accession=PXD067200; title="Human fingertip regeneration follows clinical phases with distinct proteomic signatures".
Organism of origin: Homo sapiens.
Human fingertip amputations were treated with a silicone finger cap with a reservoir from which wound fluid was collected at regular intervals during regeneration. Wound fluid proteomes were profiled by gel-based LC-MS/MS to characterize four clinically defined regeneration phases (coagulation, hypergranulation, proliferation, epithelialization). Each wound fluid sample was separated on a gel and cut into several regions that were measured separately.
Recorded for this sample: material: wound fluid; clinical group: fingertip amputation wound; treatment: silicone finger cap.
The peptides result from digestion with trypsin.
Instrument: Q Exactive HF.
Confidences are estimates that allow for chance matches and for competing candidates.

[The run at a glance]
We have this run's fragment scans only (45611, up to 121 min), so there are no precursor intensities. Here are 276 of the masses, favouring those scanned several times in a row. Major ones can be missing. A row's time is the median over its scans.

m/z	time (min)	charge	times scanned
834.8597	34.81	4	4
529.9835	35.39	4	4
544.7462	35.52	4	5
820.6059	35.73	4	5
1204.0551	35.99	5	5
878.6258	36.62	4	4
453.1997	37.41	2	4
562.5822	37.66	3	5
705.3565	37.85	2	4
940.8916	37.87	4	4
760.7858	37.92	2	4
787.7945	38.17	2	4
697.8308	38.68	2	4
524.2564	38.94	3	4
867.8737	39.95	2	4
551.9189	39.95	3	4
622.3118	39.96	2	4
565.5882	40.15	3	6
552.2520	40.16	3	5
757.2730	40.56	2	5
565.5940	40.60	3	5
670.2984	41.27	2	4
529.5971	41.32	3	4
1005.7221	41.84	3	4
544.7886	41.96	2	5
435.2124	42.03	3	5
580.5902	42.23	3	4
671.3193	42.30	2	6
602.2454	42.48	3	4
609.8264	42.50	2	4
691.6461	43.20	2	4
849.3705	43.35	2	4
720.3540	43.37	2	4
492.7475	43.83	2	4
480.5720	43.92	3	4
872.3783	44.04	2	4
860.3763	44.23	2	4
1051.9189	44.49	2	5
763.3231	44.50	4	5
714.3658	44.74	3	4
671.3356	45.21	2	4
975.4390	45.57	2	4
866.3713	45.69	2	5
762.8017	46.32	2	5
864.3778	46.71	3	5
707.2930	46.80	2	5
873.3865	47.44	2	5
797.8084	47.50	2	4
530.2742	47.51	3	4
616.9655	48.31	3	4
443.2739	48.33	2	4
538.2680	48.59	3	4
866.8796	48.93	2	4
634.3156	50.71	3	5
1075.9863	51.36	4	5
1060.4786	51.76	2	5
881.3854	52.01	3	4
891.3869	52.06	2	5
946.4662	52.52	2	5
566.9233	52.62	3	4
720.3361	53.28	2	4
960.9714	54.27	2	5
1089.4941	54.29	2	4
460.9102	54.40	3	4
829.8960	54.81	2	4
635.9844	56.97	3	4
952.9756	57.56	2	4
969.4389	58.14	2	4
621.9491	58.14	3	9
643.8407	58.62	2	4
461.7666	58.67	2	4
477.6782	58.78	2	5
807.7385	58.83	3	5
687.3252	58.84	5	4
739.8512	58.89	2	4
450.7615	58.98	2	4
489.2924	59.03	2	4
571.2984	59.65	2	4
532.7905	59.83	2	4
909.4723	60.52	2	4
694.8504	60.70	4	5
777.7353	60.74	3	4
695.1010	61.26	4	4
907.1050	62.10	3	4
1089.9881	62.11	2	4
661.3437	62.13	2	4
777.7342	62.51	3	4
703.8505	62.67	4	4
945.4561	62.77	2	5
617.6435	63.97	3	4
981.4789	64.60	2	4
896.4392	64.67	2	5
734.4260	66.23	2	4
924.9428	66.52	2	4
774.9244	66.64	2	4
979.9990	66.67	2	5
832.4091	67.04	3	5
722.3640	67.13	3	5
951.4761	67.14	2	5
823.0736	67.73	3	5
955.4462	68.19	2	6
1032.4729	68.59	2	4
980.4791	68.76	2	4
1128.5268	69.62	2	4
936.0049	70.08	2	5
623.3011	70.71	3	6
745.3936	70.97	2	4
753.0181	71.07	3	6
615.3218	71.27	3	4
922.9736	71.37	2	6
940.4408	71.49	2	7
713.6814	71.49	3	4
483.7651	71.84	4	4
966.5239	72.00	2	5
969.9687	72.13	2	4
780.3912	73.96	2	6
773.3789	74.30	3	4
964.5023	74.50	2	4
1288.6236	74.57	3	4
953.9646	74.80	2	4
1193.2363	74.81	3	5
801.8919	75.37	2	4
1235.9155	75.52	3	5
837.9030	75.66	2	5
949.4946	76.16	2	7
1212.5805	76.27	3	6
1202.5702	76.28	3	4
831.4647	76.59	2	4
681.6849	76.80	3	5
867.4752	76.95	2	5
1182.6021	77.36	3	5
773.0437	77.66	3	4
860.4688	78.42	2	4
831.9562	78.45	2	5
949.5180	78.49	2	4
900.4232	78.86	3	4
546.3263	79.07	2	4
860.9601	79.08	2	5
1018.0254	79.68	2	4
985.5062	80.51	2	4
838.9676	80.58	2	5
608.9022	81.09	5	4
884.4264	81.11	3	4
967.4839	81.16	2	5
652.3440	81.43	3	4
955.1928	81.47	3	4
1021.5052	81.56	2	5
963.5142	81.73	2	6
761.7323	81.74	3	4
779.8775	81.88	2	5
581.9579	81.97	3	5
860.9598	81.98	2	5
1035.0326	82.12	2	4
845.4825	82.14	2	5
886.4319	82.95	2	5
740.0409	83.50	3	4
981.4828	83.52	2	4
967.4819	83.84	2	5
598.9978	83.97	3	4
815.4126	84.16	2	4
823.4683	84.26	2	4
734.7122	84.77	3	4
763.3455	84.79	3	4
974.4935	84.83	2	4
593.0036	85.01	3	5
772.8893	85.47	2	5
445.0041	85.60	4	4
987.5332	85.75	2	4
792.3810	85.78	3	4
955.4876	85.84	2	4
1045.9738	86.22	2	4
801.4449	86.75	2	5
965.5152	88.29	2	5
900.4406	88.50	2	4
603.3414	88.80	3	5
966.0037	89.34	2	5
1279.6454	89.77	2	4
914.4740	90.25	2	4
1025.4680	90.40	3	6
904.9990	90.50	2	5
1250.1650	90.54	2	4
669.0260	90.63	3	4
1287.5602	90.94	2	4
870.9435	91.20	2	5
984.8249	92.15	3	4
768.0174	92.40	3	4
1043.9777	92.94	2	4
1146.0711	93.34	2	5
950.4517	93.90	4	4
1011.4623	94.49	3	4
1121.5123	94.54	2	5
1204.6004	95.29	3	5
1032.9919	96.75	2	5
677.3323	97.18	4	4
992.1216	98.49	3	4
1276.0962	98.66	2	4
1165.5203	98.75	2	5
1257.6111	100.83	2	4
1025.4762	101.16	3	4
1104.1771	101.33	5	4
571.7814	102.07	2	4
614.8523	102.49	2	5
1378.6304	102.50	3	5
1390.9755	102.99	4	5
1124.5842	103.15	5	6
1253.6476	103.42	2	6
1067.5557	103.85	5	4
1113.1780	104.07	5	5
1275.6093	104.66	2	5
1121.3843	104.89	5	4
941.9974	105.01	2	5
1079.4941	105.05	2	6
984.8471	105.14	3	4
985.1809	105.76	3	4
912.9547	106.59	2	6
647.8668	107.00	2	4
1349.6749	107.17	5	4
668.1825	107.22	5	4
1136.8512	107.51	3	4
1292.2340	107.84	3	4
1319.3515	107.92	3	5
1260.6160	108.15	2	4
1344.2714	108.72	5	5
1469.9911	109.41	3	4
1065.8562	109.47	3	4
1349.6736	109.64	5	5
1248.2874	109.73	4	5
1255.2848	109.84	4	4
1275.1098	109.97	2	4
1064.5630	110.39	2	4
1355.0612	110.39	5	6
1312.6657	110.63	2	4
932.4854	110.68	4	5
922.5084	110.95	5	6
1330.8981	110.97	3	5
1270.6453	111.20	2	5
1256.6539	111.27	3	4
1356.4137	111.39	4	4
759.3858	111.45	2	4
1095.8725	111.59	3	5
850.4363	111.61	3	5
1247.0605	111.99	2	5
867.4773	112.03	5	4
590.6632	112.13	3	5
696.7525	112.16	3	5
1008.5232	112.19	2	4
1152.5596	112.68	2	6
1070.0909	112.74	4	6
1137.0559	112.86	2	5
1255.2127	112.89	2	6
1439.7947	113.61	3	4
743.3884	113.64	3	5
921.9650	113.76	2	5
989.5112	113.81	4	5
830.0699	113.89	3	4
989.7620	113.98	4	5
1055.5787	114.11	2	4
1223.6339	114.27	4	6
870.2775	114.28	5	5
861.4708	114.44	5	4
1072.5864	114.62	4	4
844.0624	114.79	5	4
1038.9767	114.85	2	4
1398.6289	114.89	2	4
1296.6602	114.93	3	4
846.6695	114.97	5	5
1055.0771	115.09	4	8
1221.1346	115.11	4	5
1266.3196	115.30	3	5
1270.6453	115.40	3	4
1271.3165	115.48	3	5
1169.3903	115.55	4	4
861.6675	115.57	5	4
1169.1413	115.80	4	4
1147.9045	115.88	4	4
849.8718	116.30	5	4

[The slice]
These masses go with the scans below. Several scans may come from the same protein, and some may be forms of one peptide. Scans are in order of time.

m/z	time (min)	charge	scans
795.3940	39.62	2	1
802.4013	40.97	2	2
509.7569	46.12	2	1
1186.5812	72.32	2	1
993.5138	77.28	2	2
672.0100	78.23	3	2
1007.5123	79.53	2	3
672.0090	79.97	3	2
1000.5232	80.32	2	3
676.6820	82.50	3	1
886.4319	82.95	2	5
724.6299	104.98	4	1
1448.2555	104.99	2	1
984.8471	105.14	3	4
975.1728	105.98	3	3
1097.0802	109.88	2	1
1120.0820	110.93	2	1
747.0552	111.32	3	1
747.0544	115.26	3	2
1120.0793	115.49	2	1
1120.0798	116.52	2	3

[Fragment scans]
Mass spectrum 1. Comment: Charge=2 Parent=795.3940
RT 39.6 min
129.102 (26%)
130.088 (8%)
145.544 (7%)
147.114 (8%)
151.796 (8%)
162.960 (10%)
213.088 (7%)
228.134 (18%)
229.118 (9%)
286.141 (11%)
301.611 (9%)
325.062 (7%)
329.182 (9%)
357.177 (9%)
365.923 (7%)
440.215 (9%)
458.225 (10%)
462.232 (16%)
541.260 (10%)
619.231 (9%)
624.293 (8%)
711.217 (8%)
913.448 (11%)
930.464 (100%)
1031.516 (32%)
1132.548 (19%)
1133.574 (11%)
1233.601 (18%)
Call: AGVETTTPS[Formyl]KQSNNK
Confidence: tentative
Other possibilities: AGVETTTPSK[Formyl]QSNNK [doubtful]
From: Immunoglobulin lambda constant 2 (IGLC2, P0DOY2) (or a close relative)
Peak identities under the best match: 129.102 [y1-H2O], 130.088 [y1-NH3], 147.114 [y1], 213.088 [int PS[Formyl]], 228.134 [b3], 229.118 [int VE], 286.141 [int GVE], 329.182 [a4], 357.177 [b4], 440.215 [b5-H2O], 458.225 [b5], 462.232 [y4], 541.260 [b6-H2O], 913.448 [y8-NH3], 930.464 [y8], 1031.516 [y9], 1132.548 [y10], 1233.601 [y11]

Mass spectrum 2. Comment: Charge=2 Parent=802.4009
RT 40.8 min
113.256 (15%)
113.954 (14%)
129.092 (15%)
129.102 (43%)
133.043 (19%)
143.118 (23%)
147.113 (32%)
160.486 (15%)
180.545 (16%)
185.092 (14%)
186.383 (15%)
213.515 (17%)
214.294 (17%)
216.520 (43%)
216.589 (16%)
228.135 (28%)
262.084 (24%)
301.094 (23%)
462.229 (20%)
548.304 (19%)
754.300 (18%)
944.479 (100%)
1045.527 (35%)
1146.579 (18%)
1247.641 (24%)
Call: AGVETTTPSK[Acetyl]QSNNK
Confidence: leaning
From: Immunoglobulin lambda constant 2 (IGLC2, P0DOY2) (or a close relative), if the peptide is right
Peak identities: 129.102 [y1-H2O], 143.118 [immonium K(ac)], 147.113 [y1], 185.092 [int PS], 228.135 [b3], 462.229 [y4], 944.479 [y8], 1045.527 [y9], 1146.579 [y10], 1247.641 [y11]

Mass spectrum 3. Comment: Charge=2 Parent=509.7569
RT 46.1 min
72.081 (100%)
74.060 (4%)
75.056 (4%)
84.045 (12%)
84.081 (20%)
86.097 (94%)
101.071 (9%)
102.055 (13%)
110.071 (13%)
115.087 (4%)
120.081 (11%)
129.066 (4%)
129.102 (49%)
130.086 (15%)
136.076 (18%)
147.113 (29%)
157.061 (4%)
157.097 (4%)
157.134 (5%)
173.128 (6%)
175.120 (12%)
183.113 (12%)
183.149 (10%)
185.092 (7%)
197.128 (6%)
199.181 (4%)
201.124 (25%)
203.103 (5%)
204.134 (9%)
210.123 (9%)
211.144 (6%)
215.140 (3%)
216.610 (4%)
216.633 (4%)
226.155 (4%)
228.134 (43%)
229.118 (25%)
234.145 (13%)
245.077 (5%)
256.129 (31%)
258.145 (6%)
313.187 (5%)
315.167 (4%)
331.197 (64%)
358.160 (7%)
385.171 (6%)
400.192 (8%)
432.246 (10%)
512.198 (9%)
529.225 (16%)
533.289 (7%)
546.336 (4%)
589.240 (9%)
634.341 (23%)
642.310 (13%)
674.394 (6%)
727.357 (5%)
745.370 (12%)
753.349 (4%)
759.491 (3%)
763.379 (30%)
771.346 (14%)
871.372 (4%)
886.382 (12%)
Call: [Formyl]-AGVETTTPSK
Confidence: fairly confident
From: Immunoglobulin lambda constant 2 (IGLC2, P0DOY2) (or a close relative)
Peak identities: 72.081 [immonium V], 74.060 [immonium T], 84.045 [immonium E-H2O], 84.081 [immonium K-NH3], 102.055 [immonium E], 129.066 [a2], 129.102 [y1-H2O], 130.086 [y1-NH3], 147.113 [y1], 157.061 [b2], 157.097 [int GV], 185.092 [int PS], 201.124 [int VE-CO], 203.103 [int TT], 228.134 [a3], 229.118 [int VE], 234.145 [y2], 256.129 [b3], 258.145 [y5-H2O 2+], 313.187 [y3-H2O], 331.197 [y3], 385.171 [b4], 432.246 [y4], 533.289 [y5], 634.341 [y6], 745.370 [y7-H2O], 763.379 [y7]

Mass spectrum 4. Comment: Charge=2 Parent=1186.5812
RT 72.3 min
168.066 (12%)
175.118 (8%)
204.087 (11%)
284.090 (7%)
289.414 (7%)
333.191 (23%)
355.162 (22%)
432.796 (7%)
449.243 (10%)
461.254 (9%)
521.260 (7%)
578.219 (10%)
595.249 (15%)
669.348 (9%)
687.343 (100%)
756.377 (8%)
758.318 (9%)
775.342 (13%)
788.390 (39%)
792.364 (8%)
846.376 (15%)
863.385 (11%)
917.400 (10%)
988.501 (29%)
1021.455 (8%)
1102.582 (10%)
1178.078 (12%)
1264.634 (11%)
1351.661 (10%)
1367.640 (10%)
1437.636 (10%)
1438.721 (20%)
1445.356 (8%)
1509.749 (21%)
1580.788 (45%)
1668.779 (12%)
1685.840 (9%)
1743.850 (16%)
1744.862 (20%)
Call: QSNNK[Carbamidomethyl]YAASSYLSLTPEQWK
Confidence: tentative
Other possibilities: [Carbamidomethyl]-QSNNKYAASSYLSLTPEQWK [doubtful]
From: Immunoglobulin lambda constant 2 (IGLC2, P0DOY2) (or a close relative), if the peptide is right
Peak identities under the best match: 333.191 [y2], 355.162 [int PEQ], 461.254 [y3], 669.348 [y5-H2O], 687.343 [y5], 775.342 [b6-NH3], 788.390 [y6], 792.364 [b6], 846.376 [b7-NH3], 863.385 [b7], 917.400 [b8-NH3], 988.501 [y8], 1021.455 [b9], 1178.078 [prec-NH3 2+], 1264.634 [y10], 1367.640 [b12-NH3], 1438.721 [y12], 1509.749 [y13], 1580.788 [y14], 1668.779 [b15-NH3], 1685.840 [b15], 1743.850 [y15], 1744.862 [y15 isotope]

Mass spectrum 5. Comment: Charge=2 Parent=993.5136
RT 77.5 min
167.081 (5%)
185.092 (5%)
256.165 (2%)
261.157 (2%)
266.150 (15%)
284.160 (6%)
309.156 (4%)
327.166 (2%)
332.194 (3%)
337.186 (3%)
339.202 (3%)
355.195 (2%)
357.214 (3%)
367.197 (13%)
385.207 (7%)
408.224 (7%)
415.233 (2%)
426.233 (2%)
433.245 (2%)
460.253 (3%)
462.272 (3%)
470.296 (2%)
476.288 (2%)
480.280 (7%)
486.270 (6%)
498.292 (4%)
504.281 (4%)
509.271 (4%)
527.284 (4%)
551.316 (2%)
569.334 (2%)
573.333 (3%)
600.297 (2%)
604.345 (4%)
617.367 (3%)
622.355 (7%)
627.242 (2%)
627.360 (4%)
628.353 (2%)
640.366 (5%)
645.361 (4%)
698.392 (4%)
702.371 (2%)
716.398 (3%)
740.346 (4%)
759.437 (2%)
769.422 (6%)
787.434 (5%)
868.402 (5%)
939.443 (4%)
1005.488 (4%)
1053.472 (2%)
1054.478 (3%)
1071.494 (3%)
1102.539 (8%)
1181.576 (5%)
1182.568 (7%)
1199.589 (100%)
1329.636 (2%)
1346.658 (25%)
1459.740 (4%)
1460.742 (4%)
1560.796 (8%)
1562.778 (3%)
Call: AAPSVTLFPPSSEELQANK
Confidence: confident
From: Immunoglobulin lambda constant 2 (IGLC2, P0DOY2) (or a close relative)
Peak identities: 167.081 [int PS-H2O], 185.092 [int PS], 261.157 [y2], 266.150 [int PSV-H2O], 284.160 [int PSV], 309.156 [b4-H2O], 327.166 [b4], 332.194 [y3], 355.195 [int APSV], 385.207 [int PSVT], 408.224 [b5-H2O], 426.233 [b5], 460.253 [y4], 498.292 [int PSVTL], 509.271 [b6-H2O], 527.284 [b6], 573.333 [y5], 600.297 [y11 2+], 622.355 [b7-H2O], 640.366 [b7], 645.361 [int PSVTLF], 702.371 [y6], 759.437 [a8], 769.422 [b8-H2O], 787.434 [b8], 1005.488 [y9], 1102.539 [y10], 1181.576 [y11-H2O], 1182.568 [y11-NH3], 1199.589 [y11], 1329.636 [y12-NH3], 1346.658 [y12], 1459.740 [y13], 1460.742 [y13 isotope], 1560.796 [y14]

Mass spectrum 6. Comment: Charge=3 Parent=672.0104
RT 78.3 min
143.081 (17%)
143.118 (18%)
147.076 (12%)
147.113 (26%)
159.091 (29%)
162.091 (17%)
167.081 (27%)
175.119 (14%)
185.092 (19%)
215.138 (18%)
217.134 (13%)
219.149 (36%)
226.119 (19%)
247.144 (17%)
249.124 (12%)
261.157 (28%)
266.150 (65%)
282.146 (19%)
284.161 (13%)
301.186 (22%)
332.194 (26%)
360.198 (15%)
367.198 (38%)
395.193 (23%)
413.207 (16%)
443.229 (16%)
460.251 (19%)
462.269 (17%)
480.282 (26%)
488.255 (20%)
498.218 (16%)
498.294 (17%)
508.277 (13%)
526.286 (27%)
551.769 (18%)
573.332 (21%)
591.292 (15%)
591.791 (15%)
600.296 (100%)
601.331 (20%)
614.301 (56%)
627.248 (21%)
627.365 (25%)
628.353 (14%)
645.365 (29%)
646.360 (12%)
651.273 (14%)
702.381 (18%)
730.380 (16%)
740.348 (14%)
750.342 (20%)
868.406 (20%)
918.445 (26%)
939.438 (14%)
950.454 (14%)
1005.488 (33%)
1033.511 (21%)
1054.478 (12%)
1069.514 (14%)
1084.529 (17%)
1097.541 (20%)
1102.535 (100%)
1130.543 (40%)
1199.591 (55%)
Call: AAPS[Formyl]VTLFPPSSEELQANK
Confidence: tentative
Other possibilities: AAPSVT[Formyl]LFPPSSEELQANK [doubtful]; [Formyl]-AAPSVTLFPPSSEELQANK [doubtful]
From: Immunoglobulin lambda constant 2 (IGLC2, P0DOY2) (or a close relative)
Peak identities under the best match: 143.081 [b2], 147.113 [y1], 261.157 [y2], 282.146 [int PPS], 332.194 [y3], 443.229 [y4-NH3], 460.251 [y4], 498.218 [int PPSSE], 526.286 [int PS[Formyl]VTL], 551.769 [y10 2+], 573.332 [y5], 591.292 [y11-H2O 2+], 591.791 [y11-NH3 2+], 600.296 [y11 2+], 702.381 [y6], 730.380 [y13 2+], 918.445 [y8], 1005.488 [y9], 1084.529 [y10-H2O], 1102.535 [y10], 1199.591 [y11]

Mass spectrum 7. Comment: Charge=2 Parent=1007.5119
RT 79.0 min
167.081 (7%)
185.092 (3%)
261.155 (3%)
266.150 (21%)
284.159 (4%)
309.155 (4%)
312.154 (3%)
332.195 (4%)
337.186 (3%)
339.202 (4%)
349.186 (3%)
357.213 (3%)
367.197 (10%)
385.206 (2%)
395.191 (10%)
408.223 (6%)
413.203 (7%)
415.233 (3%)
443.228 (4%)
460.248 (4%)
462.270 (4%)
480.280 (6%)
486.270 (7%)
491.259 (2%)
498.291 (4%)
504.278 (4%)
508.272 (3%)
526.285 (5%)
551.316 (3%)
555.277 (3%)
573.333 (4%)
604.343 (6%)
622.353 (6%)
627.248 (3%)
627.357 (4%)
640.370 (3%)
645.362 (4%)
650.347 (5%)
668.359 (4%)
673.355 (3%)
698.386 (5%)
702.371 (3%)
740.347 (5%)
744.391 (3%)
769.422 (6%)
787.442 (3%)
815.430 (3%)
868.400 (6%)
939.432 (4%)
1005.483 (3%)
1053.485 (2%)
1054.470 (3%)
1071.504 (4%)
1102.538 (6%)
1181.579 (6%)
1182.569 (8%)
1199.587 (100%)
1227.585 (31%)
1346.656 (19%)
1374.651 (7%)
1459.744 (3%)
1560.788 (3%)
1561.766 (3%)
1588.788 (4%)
Relative to scan 5, this peptide measures about 28.00 Da heavier. Recurring here: that scan's y4, y5, y6, y9, y10, y11, y12 and y13. Shifted by that mass: scan 5's b6 to 555.277, b7 to 668.359, b8 to 815.430, y14 to 1588.788.
Call: AAPSVT[Formyl]LFPPSSEELQANK
Confidence: tentative
Other possibilities: [Formyl]-AAPSVTLFPPSSEELQANK [doubtful]; AAPS[Formyl]VTLFPPSSEELQANK [doubtful]
From: Immunoglobulin lambda constant 2 (IGLC2, P0DOY2) (or a close relative)
Peak identities under the best match: 167.081 [int PS-H2O], 185.092 [int PS], 261.155 [y2], 266.150 [int PSV-H2O], 284.159 [int PSV], 309.155 [b4-H2O], 332.195 [y3], 408.223 [b5-H2O], 413.203 [int PSVT[Formyl]], 443.228 [y4-NH3], 460.248 [y4], 526.285 [int PSVT[Formyl]L], 555.277 [b6], 573.333 [y5], 640.370 [a7], 650.347 [b7-H2O], 668.359 [b7], 673.355 [int PSVT[Formyl]LF], 702.371 [y6], 815.430 [b8], 1005.483 [y9], 1102.538 [y10], 1181.579 [y11-H2O], 1182.569 [y11-NH3], 1199.587 [y11], 1346.656 [y12], 1459.744 [y13], 1588.788 [y14]

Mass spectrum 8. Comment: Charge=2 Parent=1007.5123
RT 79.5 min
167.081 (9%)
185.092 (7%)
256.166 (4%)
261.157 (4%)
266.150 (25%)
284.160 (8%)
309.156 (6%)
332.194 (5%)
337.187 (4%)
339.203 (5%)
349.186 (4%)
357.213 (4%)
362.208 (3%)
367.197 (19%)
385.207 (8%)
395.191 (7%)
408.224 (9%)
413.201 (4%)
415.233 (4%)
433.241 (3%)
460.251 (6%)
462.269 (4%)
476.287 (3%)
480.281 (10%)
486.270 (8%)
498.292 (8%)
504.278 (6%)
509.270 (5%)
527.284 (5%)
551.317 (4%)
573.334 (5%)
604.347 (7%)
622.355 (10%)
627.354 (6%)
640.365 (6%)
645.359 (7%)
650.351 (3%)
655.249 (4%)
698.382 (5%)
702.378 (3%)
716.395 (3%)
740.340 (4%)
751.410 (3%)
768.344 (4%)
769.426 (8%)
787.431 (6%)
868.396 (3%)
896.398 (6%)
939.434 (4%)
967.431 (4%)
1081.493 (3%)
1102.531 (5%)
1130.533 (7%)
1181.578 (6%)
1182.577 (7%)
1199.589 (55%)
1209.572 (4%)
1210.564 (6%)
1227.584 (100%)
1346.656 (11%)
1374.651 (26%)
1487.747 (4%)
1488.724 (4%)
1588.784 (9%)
Call: AAPSVTLFPPSS[Formyl]EELQANK
Confidence: tentative
Other possibilities: AAPSVTLFPPS[Formyl]SEELQANK [tentative]
From: Immunoglobulin lambda constant 2 (IGLC2, P0DOY2) (or a close relative)
Peak identities under the best match: 167.081 [int PS-H2O], 185.092 [int PS], 261.157 [y2], 266.150 [int PSV-H2O], 284.160 [int PSV], 309.156 [b4-H2O], 332.194 [y3], 362.208 [int TLF], 385.207 [int PSVT], 408.224 [b5-H2O], 460.251 [y4], 498.292 [int PSVTL], 509.270 [b6-H2O], 527.284 [b6], 573.334 [y5], 622.355 [b7-H2O], 640.365 [b7], 645.359 [int PSVTLF], 702.378 [y6], 769.426 [b8-H2O], 787.431 [b8], 1130.533 [y10], 1209.572 [y11-H2O], 1210.564 [y11-NH3], 1227.584 [y11], 1374.651 [y12], 1487.747 [y13], 1588.784 [y14]

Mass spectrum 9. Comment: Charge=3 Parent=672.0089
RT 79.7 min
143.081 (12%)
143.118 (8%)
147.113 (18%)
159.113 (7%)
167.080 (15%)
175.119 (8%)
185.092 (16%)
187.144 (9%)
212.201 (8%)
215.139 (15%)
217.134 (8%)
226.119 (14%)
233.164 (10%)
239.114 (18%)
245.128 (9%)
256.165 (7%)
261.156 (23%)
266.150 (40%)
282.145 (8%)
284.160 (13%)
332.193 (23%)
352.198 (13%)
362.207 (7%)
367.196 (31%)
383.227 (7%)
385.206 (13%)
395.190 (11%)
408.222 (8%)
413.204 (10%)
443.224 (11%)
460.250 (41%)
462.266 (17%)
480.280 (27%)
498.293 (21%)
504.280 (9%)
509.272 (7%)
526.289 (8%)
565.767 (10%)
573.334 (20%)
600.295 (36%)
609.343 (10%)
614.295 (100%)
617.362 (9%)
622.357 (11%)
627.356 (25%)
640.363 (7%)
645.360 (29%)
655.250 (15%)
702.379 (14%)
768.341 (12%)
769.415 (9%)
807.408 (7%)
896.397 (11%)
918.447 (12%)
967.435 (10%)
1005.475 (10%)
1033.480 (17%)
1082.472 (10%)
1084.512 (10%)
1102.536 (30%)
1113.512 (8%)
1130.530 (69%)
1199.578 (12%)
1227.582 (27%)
Against scan 5, this peptide measures about 27.99 Da heavier. Recurring here: that scan's b7, y2, y3, y4, y5 and y6. Moved by the same mass, divided by the ion's charge: scan 5's y9 to 1033.480, y10 to 1130.530, y11 to 1227.582, y11 2+ to 614.295.
Call: AAPSVTLFPPS[Formyl]SEELQANK
Confidence: fairly confident
From: Immunoglobulin lambda constant 2 (IGLC2, P0DOY2) (or a close relative)
Peak identities: 143.081 [b2], 147.113 [y1], 167.080 [int PS-H2O], 185.092 [int PS], 187.144 [int TL-CO], 215.139 [int TL], 217.134 [int FP-CO], 245.128 [int FP], 261.156 [y2], 266.150 [int PSV-H2O], 284.160 [int PSV], 332.193 [y3], 362.207 [int TLF], 385.206 [int PSVT], 408.222 [b5-H2O], 443.224 [y4-NH3], 460.250 [y4], 498.293 [int PSVTL], 509.272 [b6-H2O], 565.767 [y10 2+], 573.334 [y5], 614.295 [y11 2+], 622.357 [b7-H2O], 640.363 [b7], 645.360 [int PSVTLF], 702.379 [y6], 769.415 [b8-H2O], 918.447 [y8], 1033.480 [y9], 1113.512 [y10-NH3], 1130.530 [y10], 1227.582 [y11]

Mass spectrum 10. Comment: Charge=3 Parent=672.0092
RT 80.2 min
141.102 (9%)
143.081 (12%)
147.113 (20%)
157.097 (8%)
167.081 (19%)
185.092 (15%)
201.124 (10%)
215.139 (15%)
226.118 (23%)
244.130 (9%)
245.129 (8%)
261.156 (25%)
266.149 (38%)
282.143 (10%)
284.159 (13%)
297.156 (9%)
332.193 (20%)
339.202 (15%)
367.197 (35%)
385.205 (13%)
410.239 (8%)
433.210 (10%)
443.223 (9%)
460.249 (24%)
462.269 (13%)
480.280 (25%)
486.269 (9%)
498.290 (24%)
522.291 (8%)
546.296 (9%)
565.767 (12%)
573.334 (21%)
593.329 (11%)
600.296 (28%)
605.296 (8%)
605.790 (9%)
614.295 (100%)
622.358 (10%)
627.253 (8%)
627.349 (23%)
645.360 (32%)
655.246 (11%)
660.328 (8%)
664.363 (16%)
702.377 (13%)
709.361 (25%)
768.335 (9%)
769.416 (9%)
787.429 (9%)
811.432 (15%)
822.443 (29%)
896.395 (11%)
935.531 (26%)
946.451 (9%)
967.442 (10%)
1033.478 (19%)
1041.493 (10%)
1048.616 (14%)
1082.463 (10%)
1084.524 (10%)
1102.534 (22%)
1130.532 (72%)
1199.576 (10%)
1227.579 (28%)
The same precursor as scan 9. A modification may sit on another residue here, which would move the fragments between the two sites. Recurring here: that scan's y4, y5, y6, y9, y10, y10 2+, y11 and y11 2+.
Call: AAPSVTLFPPSS[Formyl]EELQANK
Confidence: leaning
Other possibilities: AAPSVTLFPPS[Formyl]SEELQANK [doubtful]
From: Immunoglobulin lambda constant 2 (IGLC2, P0DOY2) (or a close relative)
Peak identities under the best match: 143.081 [b2], 147.113 [y1], 244.130 [y2-NH3], 261.156 [y2], 266.149 [int PSV-H2O], 282.143 [int PPS], 284.159 [int PSV], 332.193 [y3], 385.205 [int PSVT], 443.223 [y4-NH3], 460.249 [y4], 498.290 [int PSVTL], 565.767 [y10 2+], 573.334 [y5], 605.296 [y11-H2O 2+], 614.295 [y11 2+], 622.358 [b7-H2O], 645.360 [int PSVTLF], 702.377 [y6], 769.416 [b8-H2O], 787.429 [b8], 946.451 [y8], 1033.478 [y9], 1130.532 [y10], 1227.579 [y11]

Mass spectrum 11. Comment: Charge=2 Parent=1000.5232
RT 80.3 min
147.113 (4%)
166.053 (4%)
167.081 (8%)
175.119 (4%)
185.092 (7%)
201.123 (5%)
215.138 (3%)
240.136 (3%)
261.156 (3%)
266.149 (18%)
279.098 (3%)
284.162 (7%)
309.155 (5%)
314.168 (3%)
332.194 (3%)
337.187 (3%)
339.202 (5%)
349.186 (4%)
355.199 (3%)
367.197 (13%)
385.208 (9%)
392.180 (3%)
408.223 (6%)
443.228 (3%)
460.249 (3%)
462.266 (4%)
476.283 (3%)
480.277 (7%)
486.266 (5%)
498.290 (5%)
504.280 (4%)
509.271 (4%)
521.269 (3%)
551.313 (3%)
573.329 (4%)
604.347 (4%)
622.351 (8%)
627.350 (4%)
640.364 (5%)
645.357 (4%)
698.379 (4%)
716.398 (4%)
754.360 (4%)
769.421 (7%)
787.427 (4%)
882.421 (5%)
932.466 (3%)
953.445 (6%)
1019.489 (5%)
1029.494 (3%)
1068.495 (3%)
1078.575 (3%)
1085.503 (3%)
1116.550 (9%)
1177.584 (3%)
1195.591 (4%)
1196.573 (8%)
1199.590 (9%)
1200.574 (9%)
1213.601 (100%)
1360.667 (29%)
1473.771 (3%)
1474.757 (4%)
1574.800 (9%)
Against scan 5, this peptide measures about 14.02 Da heavier. Recurring here: that scan's b7, b8, y2, y3, y4 and y5. Moved by the same mass: scan 5's y6 to 716.398, y9 to 1019.489, y10 to 1116.550, y11 to 1213.601, y12 to 1360.667.
Call: AAPSVTLFPPSSEE[Methyl]LQANK
Confidence: fairly confident
From: Immunoglobulin lambda constant 2 (IGLC2, P0DOY2) (or a close relative)
Peak identities: 147.113 [y1], 167.081 [int PS-H2O], 185.092 [int PS], 201.123 [int VT], 215.138 [int TL], 240.136 [b3], 261.156 [y2], 266.149 [int PSV-H2O], 284.162 [int PSV], 309.155 [b4-H2O], 332.194 [y3], 355.199 [int APSV], 367.197 [int E[Methyl]LQ-H2O], 385.208 [int E[Methyl]LQ], 408.223 [b5-H2O], 443.228 [y4-NH3], 460.249 [y4], 498.290 [int PSVTL], 509.271 [b6-H2O], 573.329 [y5], 622.351 [b7-H2O], 640.364 [b7], 645.357 [int PSVTLF], 698.379 [y6-H2O], 716.398 [y6], 769.421 [b8-H2O], 787.427 [b8], 932.466 [y8], 1019.489 [y9], 1116.550 [y10], 1195.591 [y11-H2O], 1196.573 [y11-NH3], 1213.601 [y11], 1360.667 [y12], 1473.771 [y13], 1574.800 [y14]

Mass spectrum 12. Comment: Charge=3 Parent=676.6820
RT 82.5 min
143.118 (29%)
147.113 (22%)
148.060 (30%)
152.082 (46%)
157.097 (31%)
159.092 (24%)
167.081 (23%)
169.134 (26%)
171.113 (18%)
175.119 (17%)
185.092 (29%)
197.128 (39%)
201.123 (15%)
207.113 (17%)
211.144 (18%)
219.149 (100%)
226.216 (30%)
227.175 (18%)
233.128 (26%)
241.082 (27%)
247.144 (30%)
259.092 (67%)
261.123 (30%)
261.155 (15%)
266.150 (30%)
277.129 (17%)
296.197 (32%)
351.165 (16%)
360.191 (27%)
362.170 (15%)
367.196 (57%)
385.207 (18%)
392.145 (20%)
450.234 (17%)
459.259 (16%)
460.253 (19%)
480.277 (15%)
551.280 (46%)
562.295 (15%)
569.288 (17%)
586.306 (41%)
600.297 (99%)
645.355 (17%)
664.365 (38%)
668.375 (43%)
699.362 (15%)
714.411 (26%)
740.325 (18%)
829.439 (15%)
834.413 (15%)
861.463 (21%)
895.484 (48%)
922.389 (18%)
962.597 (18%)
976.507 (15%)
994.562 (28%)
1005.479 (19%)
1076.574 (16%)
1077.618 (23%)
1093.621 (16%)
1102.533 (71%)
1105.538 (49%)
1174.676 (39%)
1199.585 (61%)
Call: [Acetyl]-AAPSVTLFPPSSEELQANK
Confidence: doubtful
From: Immunoglobulin lambda constant 2 (IGLC2, P0DOY2) (or a close relative), if the peptide is right
Peak identities: 147.113 [y1], 157.097 [a2], 167.081 [b2-H2O], 185.092 [b2], 261.155 [y2], 351.165 [b4-H2O], 385.207 [int PSVT], 450.234 [b5-H2O], 459.259 [int TLFP], 460.253 [y4], 551.280 [b6-H2O], 569.288 [b6], 600.297 [y11 2+], 645.355 [int PSVTLF], 664.365 [b7-H2O], 829.439 [b8], 1005.479 [y9], 1102.533 [y10], 1199.585 [y11]

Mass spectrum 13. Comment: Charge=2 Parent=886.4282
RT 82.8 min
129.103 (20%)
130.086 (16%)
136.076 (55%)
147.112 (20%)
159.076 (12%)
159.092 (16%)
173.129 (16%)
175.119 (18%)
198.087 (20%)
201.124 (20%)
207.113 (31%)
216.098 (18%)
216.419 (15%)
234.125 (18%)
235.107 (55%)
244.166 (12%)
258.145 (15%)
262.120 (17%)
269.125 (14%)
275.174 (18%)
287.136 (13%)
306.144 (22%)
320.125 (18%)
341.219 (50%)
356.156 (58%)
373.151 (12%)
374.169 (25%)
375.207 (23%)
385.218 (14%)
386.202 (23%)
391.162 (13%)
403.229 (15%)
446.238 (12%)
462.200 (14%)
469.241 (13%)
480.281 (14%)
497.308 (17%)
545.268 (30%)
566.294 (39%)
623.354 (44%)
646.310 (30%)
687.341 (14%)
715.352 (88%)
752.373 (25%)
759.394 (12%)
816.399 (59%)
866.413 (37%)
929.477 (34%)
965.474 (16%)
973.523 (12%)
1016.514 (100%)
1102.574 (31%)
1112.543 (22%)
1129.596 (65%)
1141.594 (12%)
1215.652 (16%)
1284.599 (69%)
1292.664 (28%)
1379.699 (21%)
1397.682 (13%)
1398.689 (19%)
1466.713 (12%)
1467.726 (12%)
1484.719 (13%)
Call: YAASSYLSLT[Formyl]PEQWK
Confidence: tentative
Other possibilities: YAASSYLSLTPEQWR [doubtful]
From: Immunoglobulin lambda constant 2 (IGLC2, P0DOY2) (or a close relative), if the peptide is right
Peak identities under the best match: 129.103 [y1-H2O], 130.086 [y1-NH3], 136.076 [immonium Y], 147.112 [y1], 159.092 [immonium W], 207.113 [a2], 235.107 [b2], 306.144 [b3], 462.200 [b5-H2O], 687.341 [y5], 816.399 [y6], 929.477 [y7], 1016.514 [y8], 1112.543 [y9-NH3], 1129.596 [y9], 1292.664 [y10], 1379.699 [y11], 1466.713 [y12], 1467.726 [y12 isotope]

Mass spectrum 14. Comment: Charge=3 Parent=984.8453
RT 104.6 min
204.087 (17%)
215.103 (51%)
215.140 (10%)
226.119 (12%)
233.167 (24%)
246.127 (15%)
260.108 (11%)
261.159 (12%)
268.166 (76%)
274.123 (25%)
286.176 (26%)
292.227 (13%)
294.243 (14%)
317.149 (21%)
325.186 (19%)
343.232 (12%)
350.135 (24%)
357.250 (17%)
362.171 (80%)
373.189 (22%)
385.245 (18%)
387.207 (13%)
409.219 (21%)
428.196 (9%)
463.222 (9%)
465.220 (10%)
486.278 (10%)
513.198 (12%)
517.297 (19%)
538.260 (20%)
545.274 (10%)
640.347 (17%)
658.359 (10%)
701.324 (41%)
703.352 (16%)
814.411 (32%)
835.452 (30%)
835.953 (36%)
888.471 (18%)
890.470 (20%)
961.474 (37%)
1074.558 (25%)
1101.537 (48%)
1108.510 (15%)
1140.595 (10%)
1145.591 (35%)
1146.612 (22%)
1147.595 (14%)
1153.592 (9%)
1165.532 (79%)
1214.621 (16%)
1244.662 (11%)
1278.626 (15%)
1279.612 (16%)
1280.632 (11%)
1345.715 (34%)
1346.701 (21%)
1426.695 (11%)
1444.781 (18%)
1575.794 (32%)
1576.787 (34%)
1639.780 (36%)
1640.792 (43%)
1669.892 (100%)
Call: ATLVC[Carbamidomethyl]LISDFYPGAVTVAWK[Carbamidomethyl]ADSSPVK
Confidence: fairly confident
From: Immunoglobulin lambda constant 2 (IGLC2, P0DOY2) (or a close relative)
Peak identities: 226.119 [int PGA], 268.166 [b3-H2O], 286.176 [b3], 325.186 [int PGAV], 343.232 [y3], 350.135 [int SDF], 357.250 [a4], 373.189 [int LVC[Carbamidomethyl]], 385.245 [b4], 387.207 [int C[Carbamidomethyl]LI], 513.198 [int SDFY], 517.297 [y5], 545.274 [b5], 640.347 [b6-H2O], 658.359 [b6], 703.352 [y7], 835.452 [y16 2+], 835.953 [y16 2+ isotope], 888.471 [y8], 1074.558 [y9], 1145.591 [y10], 1244.662 [y11], 1345.715 [y12], 1444.781 [y13], 1669.892 [y16]

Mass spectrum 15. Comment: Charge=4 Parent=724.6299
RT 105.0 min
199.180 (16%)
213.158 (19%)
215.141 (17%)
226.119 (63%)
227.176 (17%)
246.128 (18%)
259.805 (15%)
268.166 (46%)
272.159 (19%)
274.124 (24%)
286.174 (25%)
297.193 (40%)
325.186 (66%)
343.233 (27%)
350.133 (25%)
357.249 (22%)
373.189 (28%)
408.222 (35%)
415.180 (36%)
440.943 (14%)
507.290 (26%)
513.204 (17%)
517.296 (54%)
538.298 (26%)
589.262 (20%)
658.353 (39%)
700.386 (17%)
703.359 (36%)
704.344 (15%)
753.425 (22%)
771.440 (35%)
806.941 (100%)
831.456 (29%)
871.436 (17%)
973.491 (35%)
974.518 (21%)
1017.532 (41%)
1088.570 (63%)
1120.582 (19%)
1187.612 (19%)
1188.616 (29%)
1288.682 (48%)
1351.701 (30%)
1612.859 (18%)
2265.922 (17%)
Compared with scan 14, the neutral mass is about 57.02 Da lighter. The peaks in common include scan 14's b3, b6, y3, y5 and y7. Moved by the same mass: that scan's y8 to 831.456, y9 to 1017.532, y10 to 1088.570, y12 to 1288.682, y16 to 1612.859.
Call: ATLVC[Carbamidomethyl]LISDFYPGAVTVAWKADSSPVK
Confidence: confident
From: Immunoglobulin lambda constant 2 (IGLC2, P0DOY2) (or a close relative)
Peak identities: 199.180 [int LI-CO], 213.158 [int LV], 226.119 [int PGA], 227.176 [int LI], 246.128 [int C[Carbamidomethyl]L-CO], 268.166 [b3-H2O], 272.159 [int AVT], 274.124 [int C[Carbamidomethyl]L], 286.174 [b3], 325.186 [int PGAV], 343.233 [y3], 350.133 [int SDF], 373.189 [int LVC[Carbamidomethyl]], 517.296 [y5], 538.298 [y16 3+], 658.353 [b6], 703.359 [y7], 753.425 [b7-H2O], 771.440 [b7], 806.941 [y16 2+], 831.456 [y8], 973.491 [b9], 1017.532 [y9], 1088.570 [y10], 1288.682 [y12], 1612.859 [y16]

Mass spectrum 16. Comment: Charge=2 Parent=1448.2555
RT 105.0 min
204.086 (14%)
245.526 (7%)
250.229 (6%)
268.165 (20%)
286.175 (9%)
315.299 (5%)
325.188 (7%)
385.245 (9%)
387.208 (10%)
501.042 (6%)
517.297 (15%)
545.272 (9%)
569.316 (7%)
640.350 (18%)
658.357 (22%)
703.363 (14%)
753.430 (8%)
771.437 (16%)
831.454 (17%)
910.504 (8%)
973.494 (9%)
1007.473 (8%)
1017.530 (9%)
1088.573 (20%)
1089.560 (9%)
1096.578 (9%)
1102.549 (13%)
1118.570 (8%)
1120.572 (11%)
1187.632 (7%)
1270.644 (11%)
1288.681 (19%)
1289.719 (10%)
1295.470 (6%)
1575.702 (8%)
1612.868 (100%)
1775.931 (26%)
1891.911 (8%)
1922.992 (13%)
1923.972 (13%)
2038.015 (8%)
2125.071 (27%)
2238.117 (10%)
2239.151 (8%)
The same neutral mass as scan 15, at another charge and at about the same time. Recurring here: scan 15's b9, y5, y7, y8, y9, y10, y12 and y16.
Call: ATLVC[Carbamidomethyl]LISDFYPGAVTVAWKADSSPVK
Confidence: confident
From: Immunoglobulin lambda constant 2 (IGLC2, P0DOY2) (or a close relative)
Peak identities: 268.165 [b3-H2O], 286.175 [b3], 325.188 [int PGAV], 385.245 [b4], 517.297 [y5], 545.272 [b5], 640.350 [b6-H2O], 658.357 [b6], 703.363 [y7], 753.430 [b7-H2O], 771.437 [b7], 831.454 [y8], 973.494 [b9], 1017.530 [y9], 1088.573 [y10], 1102.549 [b10-H2O], 1120.572 [b10], 1187.632 [y11], 1288.681 [y12], 1612.868 [y16], 1775.931 [y17], 1922.992 [y18], 2038.015 [y19], 2125.071 [y20], 2238.117 [y21]

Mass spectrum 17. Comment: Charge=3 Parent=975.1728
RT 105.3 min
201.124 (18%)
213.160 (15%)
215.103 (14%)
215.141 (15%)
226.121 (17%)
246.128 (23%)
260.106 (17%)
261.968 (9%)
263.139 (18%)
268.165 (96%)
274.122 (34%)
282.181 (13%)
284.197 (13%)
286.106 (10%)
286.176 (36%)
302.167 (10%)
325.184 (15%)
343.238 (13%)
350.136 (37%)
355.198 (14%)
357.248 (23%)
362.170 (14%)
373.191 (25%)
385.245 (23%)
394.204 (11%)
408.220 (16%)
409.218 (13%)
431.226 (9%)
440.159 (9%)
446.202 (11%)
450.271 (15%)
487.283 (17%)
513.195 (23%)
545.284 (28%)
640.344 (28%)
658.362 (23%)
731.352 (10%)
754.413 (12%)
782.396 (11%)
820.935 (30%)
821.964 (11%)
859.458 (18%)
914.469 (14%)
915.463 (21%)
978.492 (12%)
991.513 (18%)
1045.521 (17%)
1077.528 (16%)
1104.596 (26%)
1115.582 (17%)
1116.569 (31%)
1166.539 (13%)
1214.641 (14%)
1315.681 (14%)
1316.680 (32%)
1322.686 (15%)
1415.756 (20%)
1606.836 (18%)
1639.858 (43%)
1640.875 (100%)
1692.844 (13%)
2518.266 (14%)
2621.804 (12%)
Call: ATLVC[Carbamidomethyl]LISDFYPGAVTVAWKADS[Formyl]SPVK
Confidence: doubtful
Other possibilities: ATLVC[Carbamidomethyl]LISDFYPGAVTVAWKADSS[Formyl]PVK [doubtful]
From: Immunoglobulin lambda constant 2 (IGLC2, P0DOY2) (or a close relative), if the peptide is right
Peak identities under the best match: 226.121 [int PGA], 268.165 [b3-H2O], 286.176 [b3], 325.184 [int PGAV], 343.238 [y3], 350.136 [int SDF], 357.248 [a4], 373.191 [int LVC[Carbamidomethyl]], 385.245 [b4], 513.195 [int SDFY], 545.284 [b5], 640.344 [b6-H2O], 658.362 [b6], 731.352 [y7], 820.935 [y16 2+], 859.458 [y8], 1045.521 [y9], 1116.569 [y10], 1316.680 [y12], 1415.756 [y13], 1640.875 [y16]

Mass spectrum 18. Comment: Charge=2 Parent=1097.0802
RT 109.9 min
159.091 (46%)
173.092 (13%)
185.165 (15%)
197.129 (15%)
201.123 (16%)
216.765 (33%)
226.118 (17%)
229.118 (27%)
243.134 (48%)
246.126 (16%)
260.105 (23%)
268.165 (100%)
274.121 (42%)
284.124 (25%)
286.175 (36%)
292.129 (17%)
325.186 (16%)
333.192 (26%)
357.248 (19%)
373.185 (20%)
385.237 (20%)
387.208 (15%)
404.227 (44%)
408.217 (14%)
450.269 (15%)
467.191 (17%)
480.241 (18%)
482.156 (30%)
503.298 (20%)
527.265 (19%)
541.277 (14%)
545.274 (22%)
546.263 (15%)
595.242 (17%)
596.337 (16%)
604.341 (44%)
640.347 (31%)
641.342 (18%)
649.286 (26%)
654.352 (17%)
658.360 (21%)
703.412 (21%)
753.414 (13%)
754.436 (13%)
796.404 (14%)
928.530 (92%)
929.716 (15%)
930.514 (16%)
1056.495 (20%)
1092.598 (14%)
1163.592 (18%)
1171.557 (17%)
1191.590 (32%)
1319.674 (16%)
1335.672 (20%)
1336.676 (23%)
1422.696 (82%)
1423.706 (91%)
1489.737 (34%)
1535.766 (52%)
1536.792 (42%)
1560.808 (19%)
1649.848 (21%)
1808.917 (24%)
Relative to scan 16, the neutral mass is about 702.35 Da lighter. Recurring here: scan 16's b3, b5 and b6. Shifted by that mass: that scan's y19 to 1335.672 (y12 here), y20 to 1422.696 (y13 here), y21 to 1535.766 (y14 here).
Call: ATLVC[Carbamidomethyl]LISD[Dehydrated]FYPGAVTVAWK
Confidence: fairly confident
From: Immunoglobulin lambda constant 2 (IGLC2, P0DOY2) (or a close relative)
Peak identities: 159.091 [immonium W], 173.092 [b2], 201.123 [int IS], 226.118 [int PGA], 246.126 [int C[Carbamidomethyl]L-CO], 260.105 [int VC[Carbamidomethyl]], 268.165 [b3-H2O], 274.121 [int C[Carbamidomethyl]L], 286.175 [b3], 325.186 [int PGAV], 333.192 [y2], 387.208 [y3-NH3], 404.227 [y3], 503.298 [y4], 527.265 [b5-H2O], 545.274 [b5], 604.341 [y5], 640.347 [b6-H2O], 658.360 [b6], 703.412 [y6], 928.530 [y9], 1335.672 [y12], 1336.676 [y12 isotope], 1422.696 [y13], 1423.706 [y13 isotope], 1535.766 [y14], 1808.917 [y16]

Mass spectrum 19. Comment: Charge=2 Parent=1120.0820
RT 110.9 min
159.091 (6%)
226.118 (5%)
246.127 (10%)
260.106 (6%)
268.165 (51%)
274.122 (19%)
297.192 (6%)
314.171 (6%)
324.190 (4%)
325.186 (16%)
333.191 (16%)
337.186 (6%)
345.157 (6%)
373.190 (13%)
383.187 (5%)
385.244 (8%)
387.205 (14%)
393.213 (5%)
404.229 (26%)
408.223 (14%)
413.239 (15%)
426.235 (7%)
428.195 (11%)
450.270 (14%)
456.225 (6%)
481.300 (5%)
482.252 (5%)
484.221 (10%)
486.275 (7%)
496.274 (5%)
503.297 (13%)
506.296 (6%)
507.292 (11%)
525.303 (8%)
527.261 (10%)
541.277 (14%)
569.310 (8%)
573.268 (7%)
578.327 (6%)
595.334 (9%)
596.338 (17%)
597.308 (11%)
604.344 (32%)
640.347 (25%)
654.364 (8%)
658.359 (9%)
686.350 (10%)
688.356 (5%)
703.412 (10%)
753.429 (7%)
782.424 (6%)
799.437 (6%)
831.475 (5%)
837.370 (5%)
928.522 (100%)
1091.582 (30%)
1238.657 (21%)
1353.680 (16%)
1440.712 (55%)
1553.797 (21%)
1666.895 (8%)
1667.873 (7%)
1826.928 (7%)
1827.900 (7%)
Call: [Formyl]-ATLVC[Carbamidomethyl]LISDFYPGAVTVAWK
Confidence: tentative
Other possibilities: AT[Formyl]LVC[Carbamidomethyl]LISDFYPGAVTVAWK [tentative]
From: Immunoglobulin lambda constant 2 (IGLC2, P0DOY2) (or a close relative), if the peptide is right
Peak identities under the best match: 159.091 [immonium W], 226.118 [int PGA], 246.127 [int C[Carbamidomethyl]L-CO], 260.106 [int VC[Carbamidomethyl]], 274.122 [int C[Carbamidomethyl]L], 314.171 [b3], 325.186 [int PGAV], 333.191 [y2], 373.190 [int LVC[Carbamidomethyl]], 385.244 [a4], 387.205 [y3-NH3], 404.229 [y3], 413.239 [b4], 426.235 [int PGAVT], 486.275 [y4-NH3], 503.297 [y4], 525.303 [int PGAVTV], 573.268 [b5], 604.344 [y5], 658.359 [a6], 686.350 [b6], 703.412 [y6], 799.437 [b7], 831.475 [y8], 928.522 [y9], 1091.582 [y10], 1238.657 [y11], 1353.680 [y12], 1440.712 [y13], 1553.797 [y14], 1666.895 [y15], 1826.928 [y16]

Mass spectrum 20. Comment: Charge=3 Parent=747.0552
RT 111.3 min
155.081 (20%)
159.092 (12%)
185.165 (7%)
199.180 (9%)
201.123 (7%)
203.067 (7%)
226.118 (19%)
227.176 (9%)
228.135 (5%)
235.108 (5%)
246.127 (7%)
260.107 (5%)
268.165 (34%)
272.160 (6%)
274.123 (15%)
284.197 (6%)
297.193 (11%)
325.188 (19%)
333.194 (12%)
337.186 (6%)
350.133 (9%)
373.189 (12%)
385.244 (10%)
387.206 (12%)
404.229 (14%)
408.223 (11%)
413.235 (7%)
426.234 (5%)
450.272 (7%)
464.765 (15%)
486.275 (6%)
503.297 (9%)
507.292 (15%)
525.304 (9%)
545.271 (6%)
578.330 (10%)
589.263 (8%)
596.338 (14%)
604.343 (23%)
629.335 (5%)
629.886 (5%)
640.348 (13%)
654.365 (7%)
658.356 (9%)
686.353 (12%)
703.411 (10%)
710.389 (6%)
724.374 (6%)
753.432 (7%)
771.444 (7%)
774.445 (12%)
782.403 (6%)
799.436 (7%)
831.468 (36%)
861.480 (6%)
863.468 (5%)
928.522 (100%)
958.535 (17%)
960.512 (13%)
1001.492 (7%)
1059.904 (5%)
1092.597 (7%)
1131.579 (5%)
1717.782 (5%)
Compared with scan 18, this peptide measures about 46.00 Da heavier. Recurring here: that scan's b5, b6, y2, y3, y4, y5, y6 and y9.
Call: ATLVC[Carbamidomethyl]LIS[Formyl]DFYPGAVTVAWK
Confidence: fairly confident
From: Immunoglobulin lambda constant 2 (IGLC2, P0DOY2) (or a close relative)
Peak identities: 155.081 [b2-H2O], 159.092 [immonium W], 199.180 [int LI-CO], 201.123 [int VT], 226.118 [int PGA], 227.176 [int LI], 228.135 [int GAV], 246.127 [int C[Carbamidomethyl]L-CO], 260.107 [int VC[Carbamidomethyl]], 268.165 [b3-H2O], 272.160 [int AVT], 274.123 [int C[Carbamidomethyl]L], 325.188 [int PGAV], 333.194 [y2], 373.189 [int LVC[Carbamidomethyl]], 385.244 [b4], 387.206 [y3-NH3], 404.229 [y3], 426.234 [int PGAVT], 464.765 [y9 2+], 486.275 [y4-NH3], 503.297 [y4], 525.304 [int PGAVTV], 545.271 [b5], 604.343 [y5], 640.348 [b6-H2O], 658.356 [b6], 703.411 [y6], 753.432 [b7-H2O], 771.444 [b7], 774.445 [y7], 831.468 [y8], 928.522 [y9], 1001.492 [b9]

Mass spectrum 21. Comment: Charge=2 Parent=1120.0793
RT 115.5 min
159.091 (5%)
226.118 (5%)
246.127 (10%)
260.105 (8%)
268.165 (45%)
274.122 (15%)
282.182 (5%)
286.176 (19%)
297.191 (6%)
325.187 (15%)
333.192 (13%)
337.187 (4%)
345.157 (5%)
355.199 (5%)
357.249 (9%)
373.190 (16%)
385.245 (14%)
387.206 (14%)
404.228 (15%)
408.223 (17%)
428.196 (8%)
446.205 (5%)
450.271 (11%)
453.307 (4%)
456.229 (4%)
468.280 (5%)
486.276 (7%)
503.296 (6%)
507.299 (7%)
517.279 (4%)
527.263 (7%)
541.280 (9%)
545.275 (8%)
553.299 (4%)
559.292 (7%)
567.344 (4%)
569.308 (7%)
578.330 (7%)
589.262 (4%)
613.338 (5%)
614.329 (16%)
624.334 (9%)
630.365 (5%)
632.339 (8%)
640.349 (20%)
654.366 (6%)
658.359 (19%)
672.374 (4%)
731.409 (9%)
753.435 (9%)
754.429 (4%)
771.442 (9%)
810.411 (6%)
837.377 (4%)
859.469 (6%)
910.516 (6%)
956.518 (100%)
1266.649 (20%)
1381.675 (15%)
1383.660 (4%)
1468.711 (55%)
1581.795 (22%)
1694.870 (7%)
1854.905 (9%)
Same neutral mass as scan 20, in a different charge state, but 4 min later. A modification may sit on another residue here, which would move the fragments between the two sites. The peaks in common include that scan's b4, b5, b6, b7, y2, y3 and y4.
Call: ATLVC[Carbamidomethyl]LISDFYPGAVT[Formyl]VAWK
Confidence: fairly confident
From: Immunoglobulin lambda constant 2 (IGLC2, P0DOY2) (or a close relative)
Peak identities: 159.091 [immonium W], 226.118 [int PGA], 246.127 [int C[Carbamidomethyl]L-CO], 260.105 [int VC[Carbamidomethyl]], 268.165 [b3-H2O], 274.122 [int C[Carbamidomethyl]L], 286.176 [b3], 325.187 [int PGAV], 333.192 [y2], 357.249 [a4], 373.190 [int LVC[Carbamidomethyl]], 385.245 [b4], 387.206 [y3-NH3], 404.228 [y3], 486.276 [y4-NH3], 503.296 [y4], 517.279 [a5], 527.263 [b5-H2O], 545.275 [b5], 553.299 [int PGAVT[Formyl]V], 614.329 [y5-H2O], 630.365 [a6], 632.339 [y5], 640.349 [b6-H2O], 658.359 [b6], 731.409 [y6], 753.435 [b7-H2O], 771.442 [b7], 859.469 [y8], 956.518 [y9], 1266.649 [y11], 1381.675 [y12], 1468.711 [y13], 1581.795 [y14], 1694.870 [y15], 1854.905 [y16]

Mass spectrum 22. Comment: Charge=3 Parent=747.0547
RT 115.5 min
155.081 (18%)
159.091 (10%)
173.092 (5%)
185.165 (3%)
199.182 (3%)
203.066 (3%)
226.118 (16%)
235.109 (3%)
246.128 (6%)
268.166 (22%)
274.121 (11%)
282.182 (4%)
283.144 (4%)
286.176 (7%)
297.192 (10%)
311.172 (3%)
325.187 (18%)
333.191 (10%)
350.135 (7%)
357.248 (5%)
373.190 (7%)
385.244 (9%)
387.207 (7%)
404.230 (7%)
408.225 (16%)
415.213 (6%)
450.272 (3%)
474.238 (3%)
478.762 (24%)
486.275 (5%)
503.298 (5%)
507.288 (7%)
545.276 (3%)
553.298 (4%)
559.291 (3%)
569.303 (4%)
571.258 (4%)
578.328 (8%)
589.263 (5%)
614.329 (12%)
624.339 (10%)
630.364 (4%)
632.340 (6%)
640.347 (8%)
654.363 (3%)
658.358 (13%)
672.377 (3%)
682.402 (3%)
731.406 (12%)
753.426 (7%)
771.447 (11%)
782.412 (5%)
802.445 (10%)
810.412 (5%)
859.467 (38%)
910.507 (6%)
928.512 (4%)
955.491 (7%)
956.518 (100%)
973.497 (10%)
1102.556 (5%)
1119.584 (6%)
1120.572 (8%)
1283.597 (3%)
Same precursor as scan 20, but 4 min later. A modification may sit on another residue here, which would move the fragments between the two sites. The peaks in common include that scan's b4, b5, b6, b7, y2, y3 and y4.
Call: ATLVC[Carbamidomethyl]LISDFYPGAVT[Formyl]VAWK
Confidence: fairly confident
From: Immunoglobulin lambda constant 2 (IGLC2, P0DOY2) (or a close relative)
Peak identities: 155.081 [b2-H2O], 159.091 [immonium W], 173.092 [b2], 203.066 [int SD], 226.118 [int PGA], 246.128 [int C[Carbamidomethyl]L-CO], 268.166 [b3-H2O], 274.121 [int C[Carbamidomethyl]L], 286.176 [b3], 325.187 [int PGAV], 333.191 [y2], 350.135 [int SDF], 357.248 [a4], 373.190 [int LVC[Carbamidomethyl]], 385.244 [b4], 387.207 [y3-NH3], 404.230 [y3], 474.238 [int TLVC[Carbamidomethyl]], 478.762 [y9 2+], 486.275 [y4-NH3], 503.298 [y4], 545.276 [b5], 553.298 [int PGAVT[Formyl]V], 614.329 [y5-H2O], 630.364 [a6], 632.340 [y5], 640.347 [b6-H2O], 658.358 [b6], 731.406 [y6], 753.426 [b7-H2O], 771.447 [b7], 802.445 [y7], 859.467 [y8], 955.491 [b9-H2O], 956.518 [y9], 973.497 [b9], 1102.556 [b10-H2O], 1119.584 [y10], 1120.572 [b10]

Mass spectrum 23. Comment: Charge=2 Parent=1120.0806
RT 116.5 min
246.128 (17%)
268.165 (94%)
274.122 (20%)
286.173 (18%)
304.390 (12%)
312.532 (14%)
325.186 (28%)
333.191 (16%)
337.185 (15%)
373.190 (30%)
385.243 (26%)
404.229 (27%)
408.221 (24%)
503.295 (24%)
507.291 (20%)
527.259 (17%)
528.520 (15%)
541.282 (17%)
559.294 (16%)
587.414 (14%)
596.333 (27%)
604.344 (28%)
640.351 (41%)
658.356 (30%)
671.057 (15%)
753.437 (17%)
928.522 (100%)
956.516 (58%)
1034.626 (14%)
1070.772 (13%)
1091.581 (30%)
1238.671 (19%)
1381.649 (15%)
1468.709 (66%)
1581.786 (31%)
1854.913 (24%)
Same precursor as scan 21. A modification may sit on another residue here, which would move the fragments between the two sites. Shared peaks include scan 21's b4, b6, y2, y3, y4, y13, y14 and y16.
Call: ATLVC[Carbamidomethyl]LIS[Formyl]DFYPGAVTVAWK
Confidence: fairly confident
From: Immunoglobulin lambda constant 2 (IGLC2, P0DOY2) (or a close relative)
Peak identities: 246.128 [int C[Carbamidomethyl]L-CO], 268.165 [b3-H2O], 274.122 [int C[Carbamidomethyl]L], 286.173 [b3], 325.186 [int PGAV], 333.191 [y2], 373.190 [int LVC[Carbamidomethyl]], 385.243 [b4], 404.229 [y3], 503.295 [y4], 527.259 [b5-H2O], 604.344 [y5], 640.351 [b6-H2O], 658.356 [b6], 753.437 [b7-H2O], 928.522 [y9], 1091.581 [y10], 1238.671 [y11], 1468.709 [y13], 1581.786 [y14], 1854.913 [y16]

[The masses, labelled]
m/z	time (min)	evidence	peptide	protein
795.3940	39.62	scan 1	AGVETTTPS[Formyl]KQSNNK (site uncertain)	IGLC2 (or a close relative)
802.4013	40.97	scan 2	AGVETTTPSK[Acetyl]QSNNK (uncertain)	IGLC2 (or a close relative), if the peptide is right
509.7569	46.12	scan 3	[Formyl]-AGVETTTPSK	IGLC2 (or a close relative)
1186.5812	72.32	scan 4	QSNNK[Carbamidomethyl]YAASSYLSLTPEQWK (uncertain)	IGLC2 (or a close relative), if the peptide is right
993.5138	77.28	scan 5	AAPSVTLFPPSSEELQANK	IGLC2 (or a close relative)
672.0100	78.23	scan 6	AAPS[Formyl]VTLFPPSSEELQANK (site uncertain)	IGLC2 (or a close relative)
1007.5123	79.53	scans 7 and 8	AAPSVT[Formyl]LFPPSSEELQANK (site uncertain)	IGLC2 (or a close relative)
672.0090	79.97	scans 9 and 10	AAPSVTLFPPS[Formyl]SEELQANK	IGLC2 (or a close relative)
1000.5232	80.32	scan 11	AAPSVTLFPPSSEE[Methyl]LQANK	IGLC2 (or a close relative)
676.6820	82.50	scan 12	[Acetyl]-AAPSVTLFPPSSEELQANK (only a guess)	IGLC2 (or a close relative), if the peptide is right
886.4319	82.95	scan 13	YAASSYLSLT[Formyl]PEQWK (uncertain)	IGLC2 (or a close relative), if the peptide is right
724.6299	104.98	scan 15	ATLVC[Carbamidomethyl]LISDFYPGAVTVAWKADSSPVK	IGLC2 (or a close relative)
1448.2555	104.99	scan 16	ATLVC[Carbamidomethyl]LISDFYPGAVTVAWKADSSPVK	IGLC2 (or a close relative)
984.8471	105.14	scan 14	ATLVC[Carbamidomethyl]LISDFYPGAVTVAWK[Carbamidomethyl]ADSSPVK	IGLC2 (or a close relative)
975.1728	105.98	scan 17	ATLVC[Carbamidomethyl]LISDFYPGAVTVAWKADS[Formyl]SPVK (only a guess)	IGLC2 (or a close relative), if the peptide is right
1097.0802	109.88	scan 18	ATLVC[Carbamidomethyl]LISD[Dehydrated]FYPGAVTVAWK	IGLC2 (or a close relative)
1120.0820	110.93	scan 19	[Formyl]-ATLVC[Carbamidomethyl]LISDFYPGAVTVAWK (only a guess)	IGLC2 (or a close relative), if the peptide is right
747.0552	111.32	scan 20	ATLVC[Carbamidomethyl]LIS[Formyl]DFYPGAVTVAWK	IGLC2 (or a close relative)
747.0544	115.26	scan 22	ATLVC[Carbamidomethyl]LISDFYPGAVT[Formyl]VAWK	IGLC2 (or a close relative)
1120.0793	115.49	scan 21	ATLVC[Carbamidomethyl]LISDFYPGAVT[Formyl]VAWK	IGLC2 (or a close relative)
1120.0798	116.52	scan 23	ATLVC[Carbamidomethyl]LIS[Formyl]DFYPGAVTVAWK	IGLC2 (or a close relative)

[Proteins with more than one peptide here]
- Scans 1, 3, 5, 6, 7, 8, 9, 10, 11, 14, 15, 16, 18, 20, 21, 22 and 23: 5 peptides of Immunoglobulin lambda constant 2 (IGLC2, P0DOY2). These scans cover residues 5-65 of its 106 residues. Each could also come from a close relative. Scans 2, 4, 12, 13, 17 and 19 may belong here too.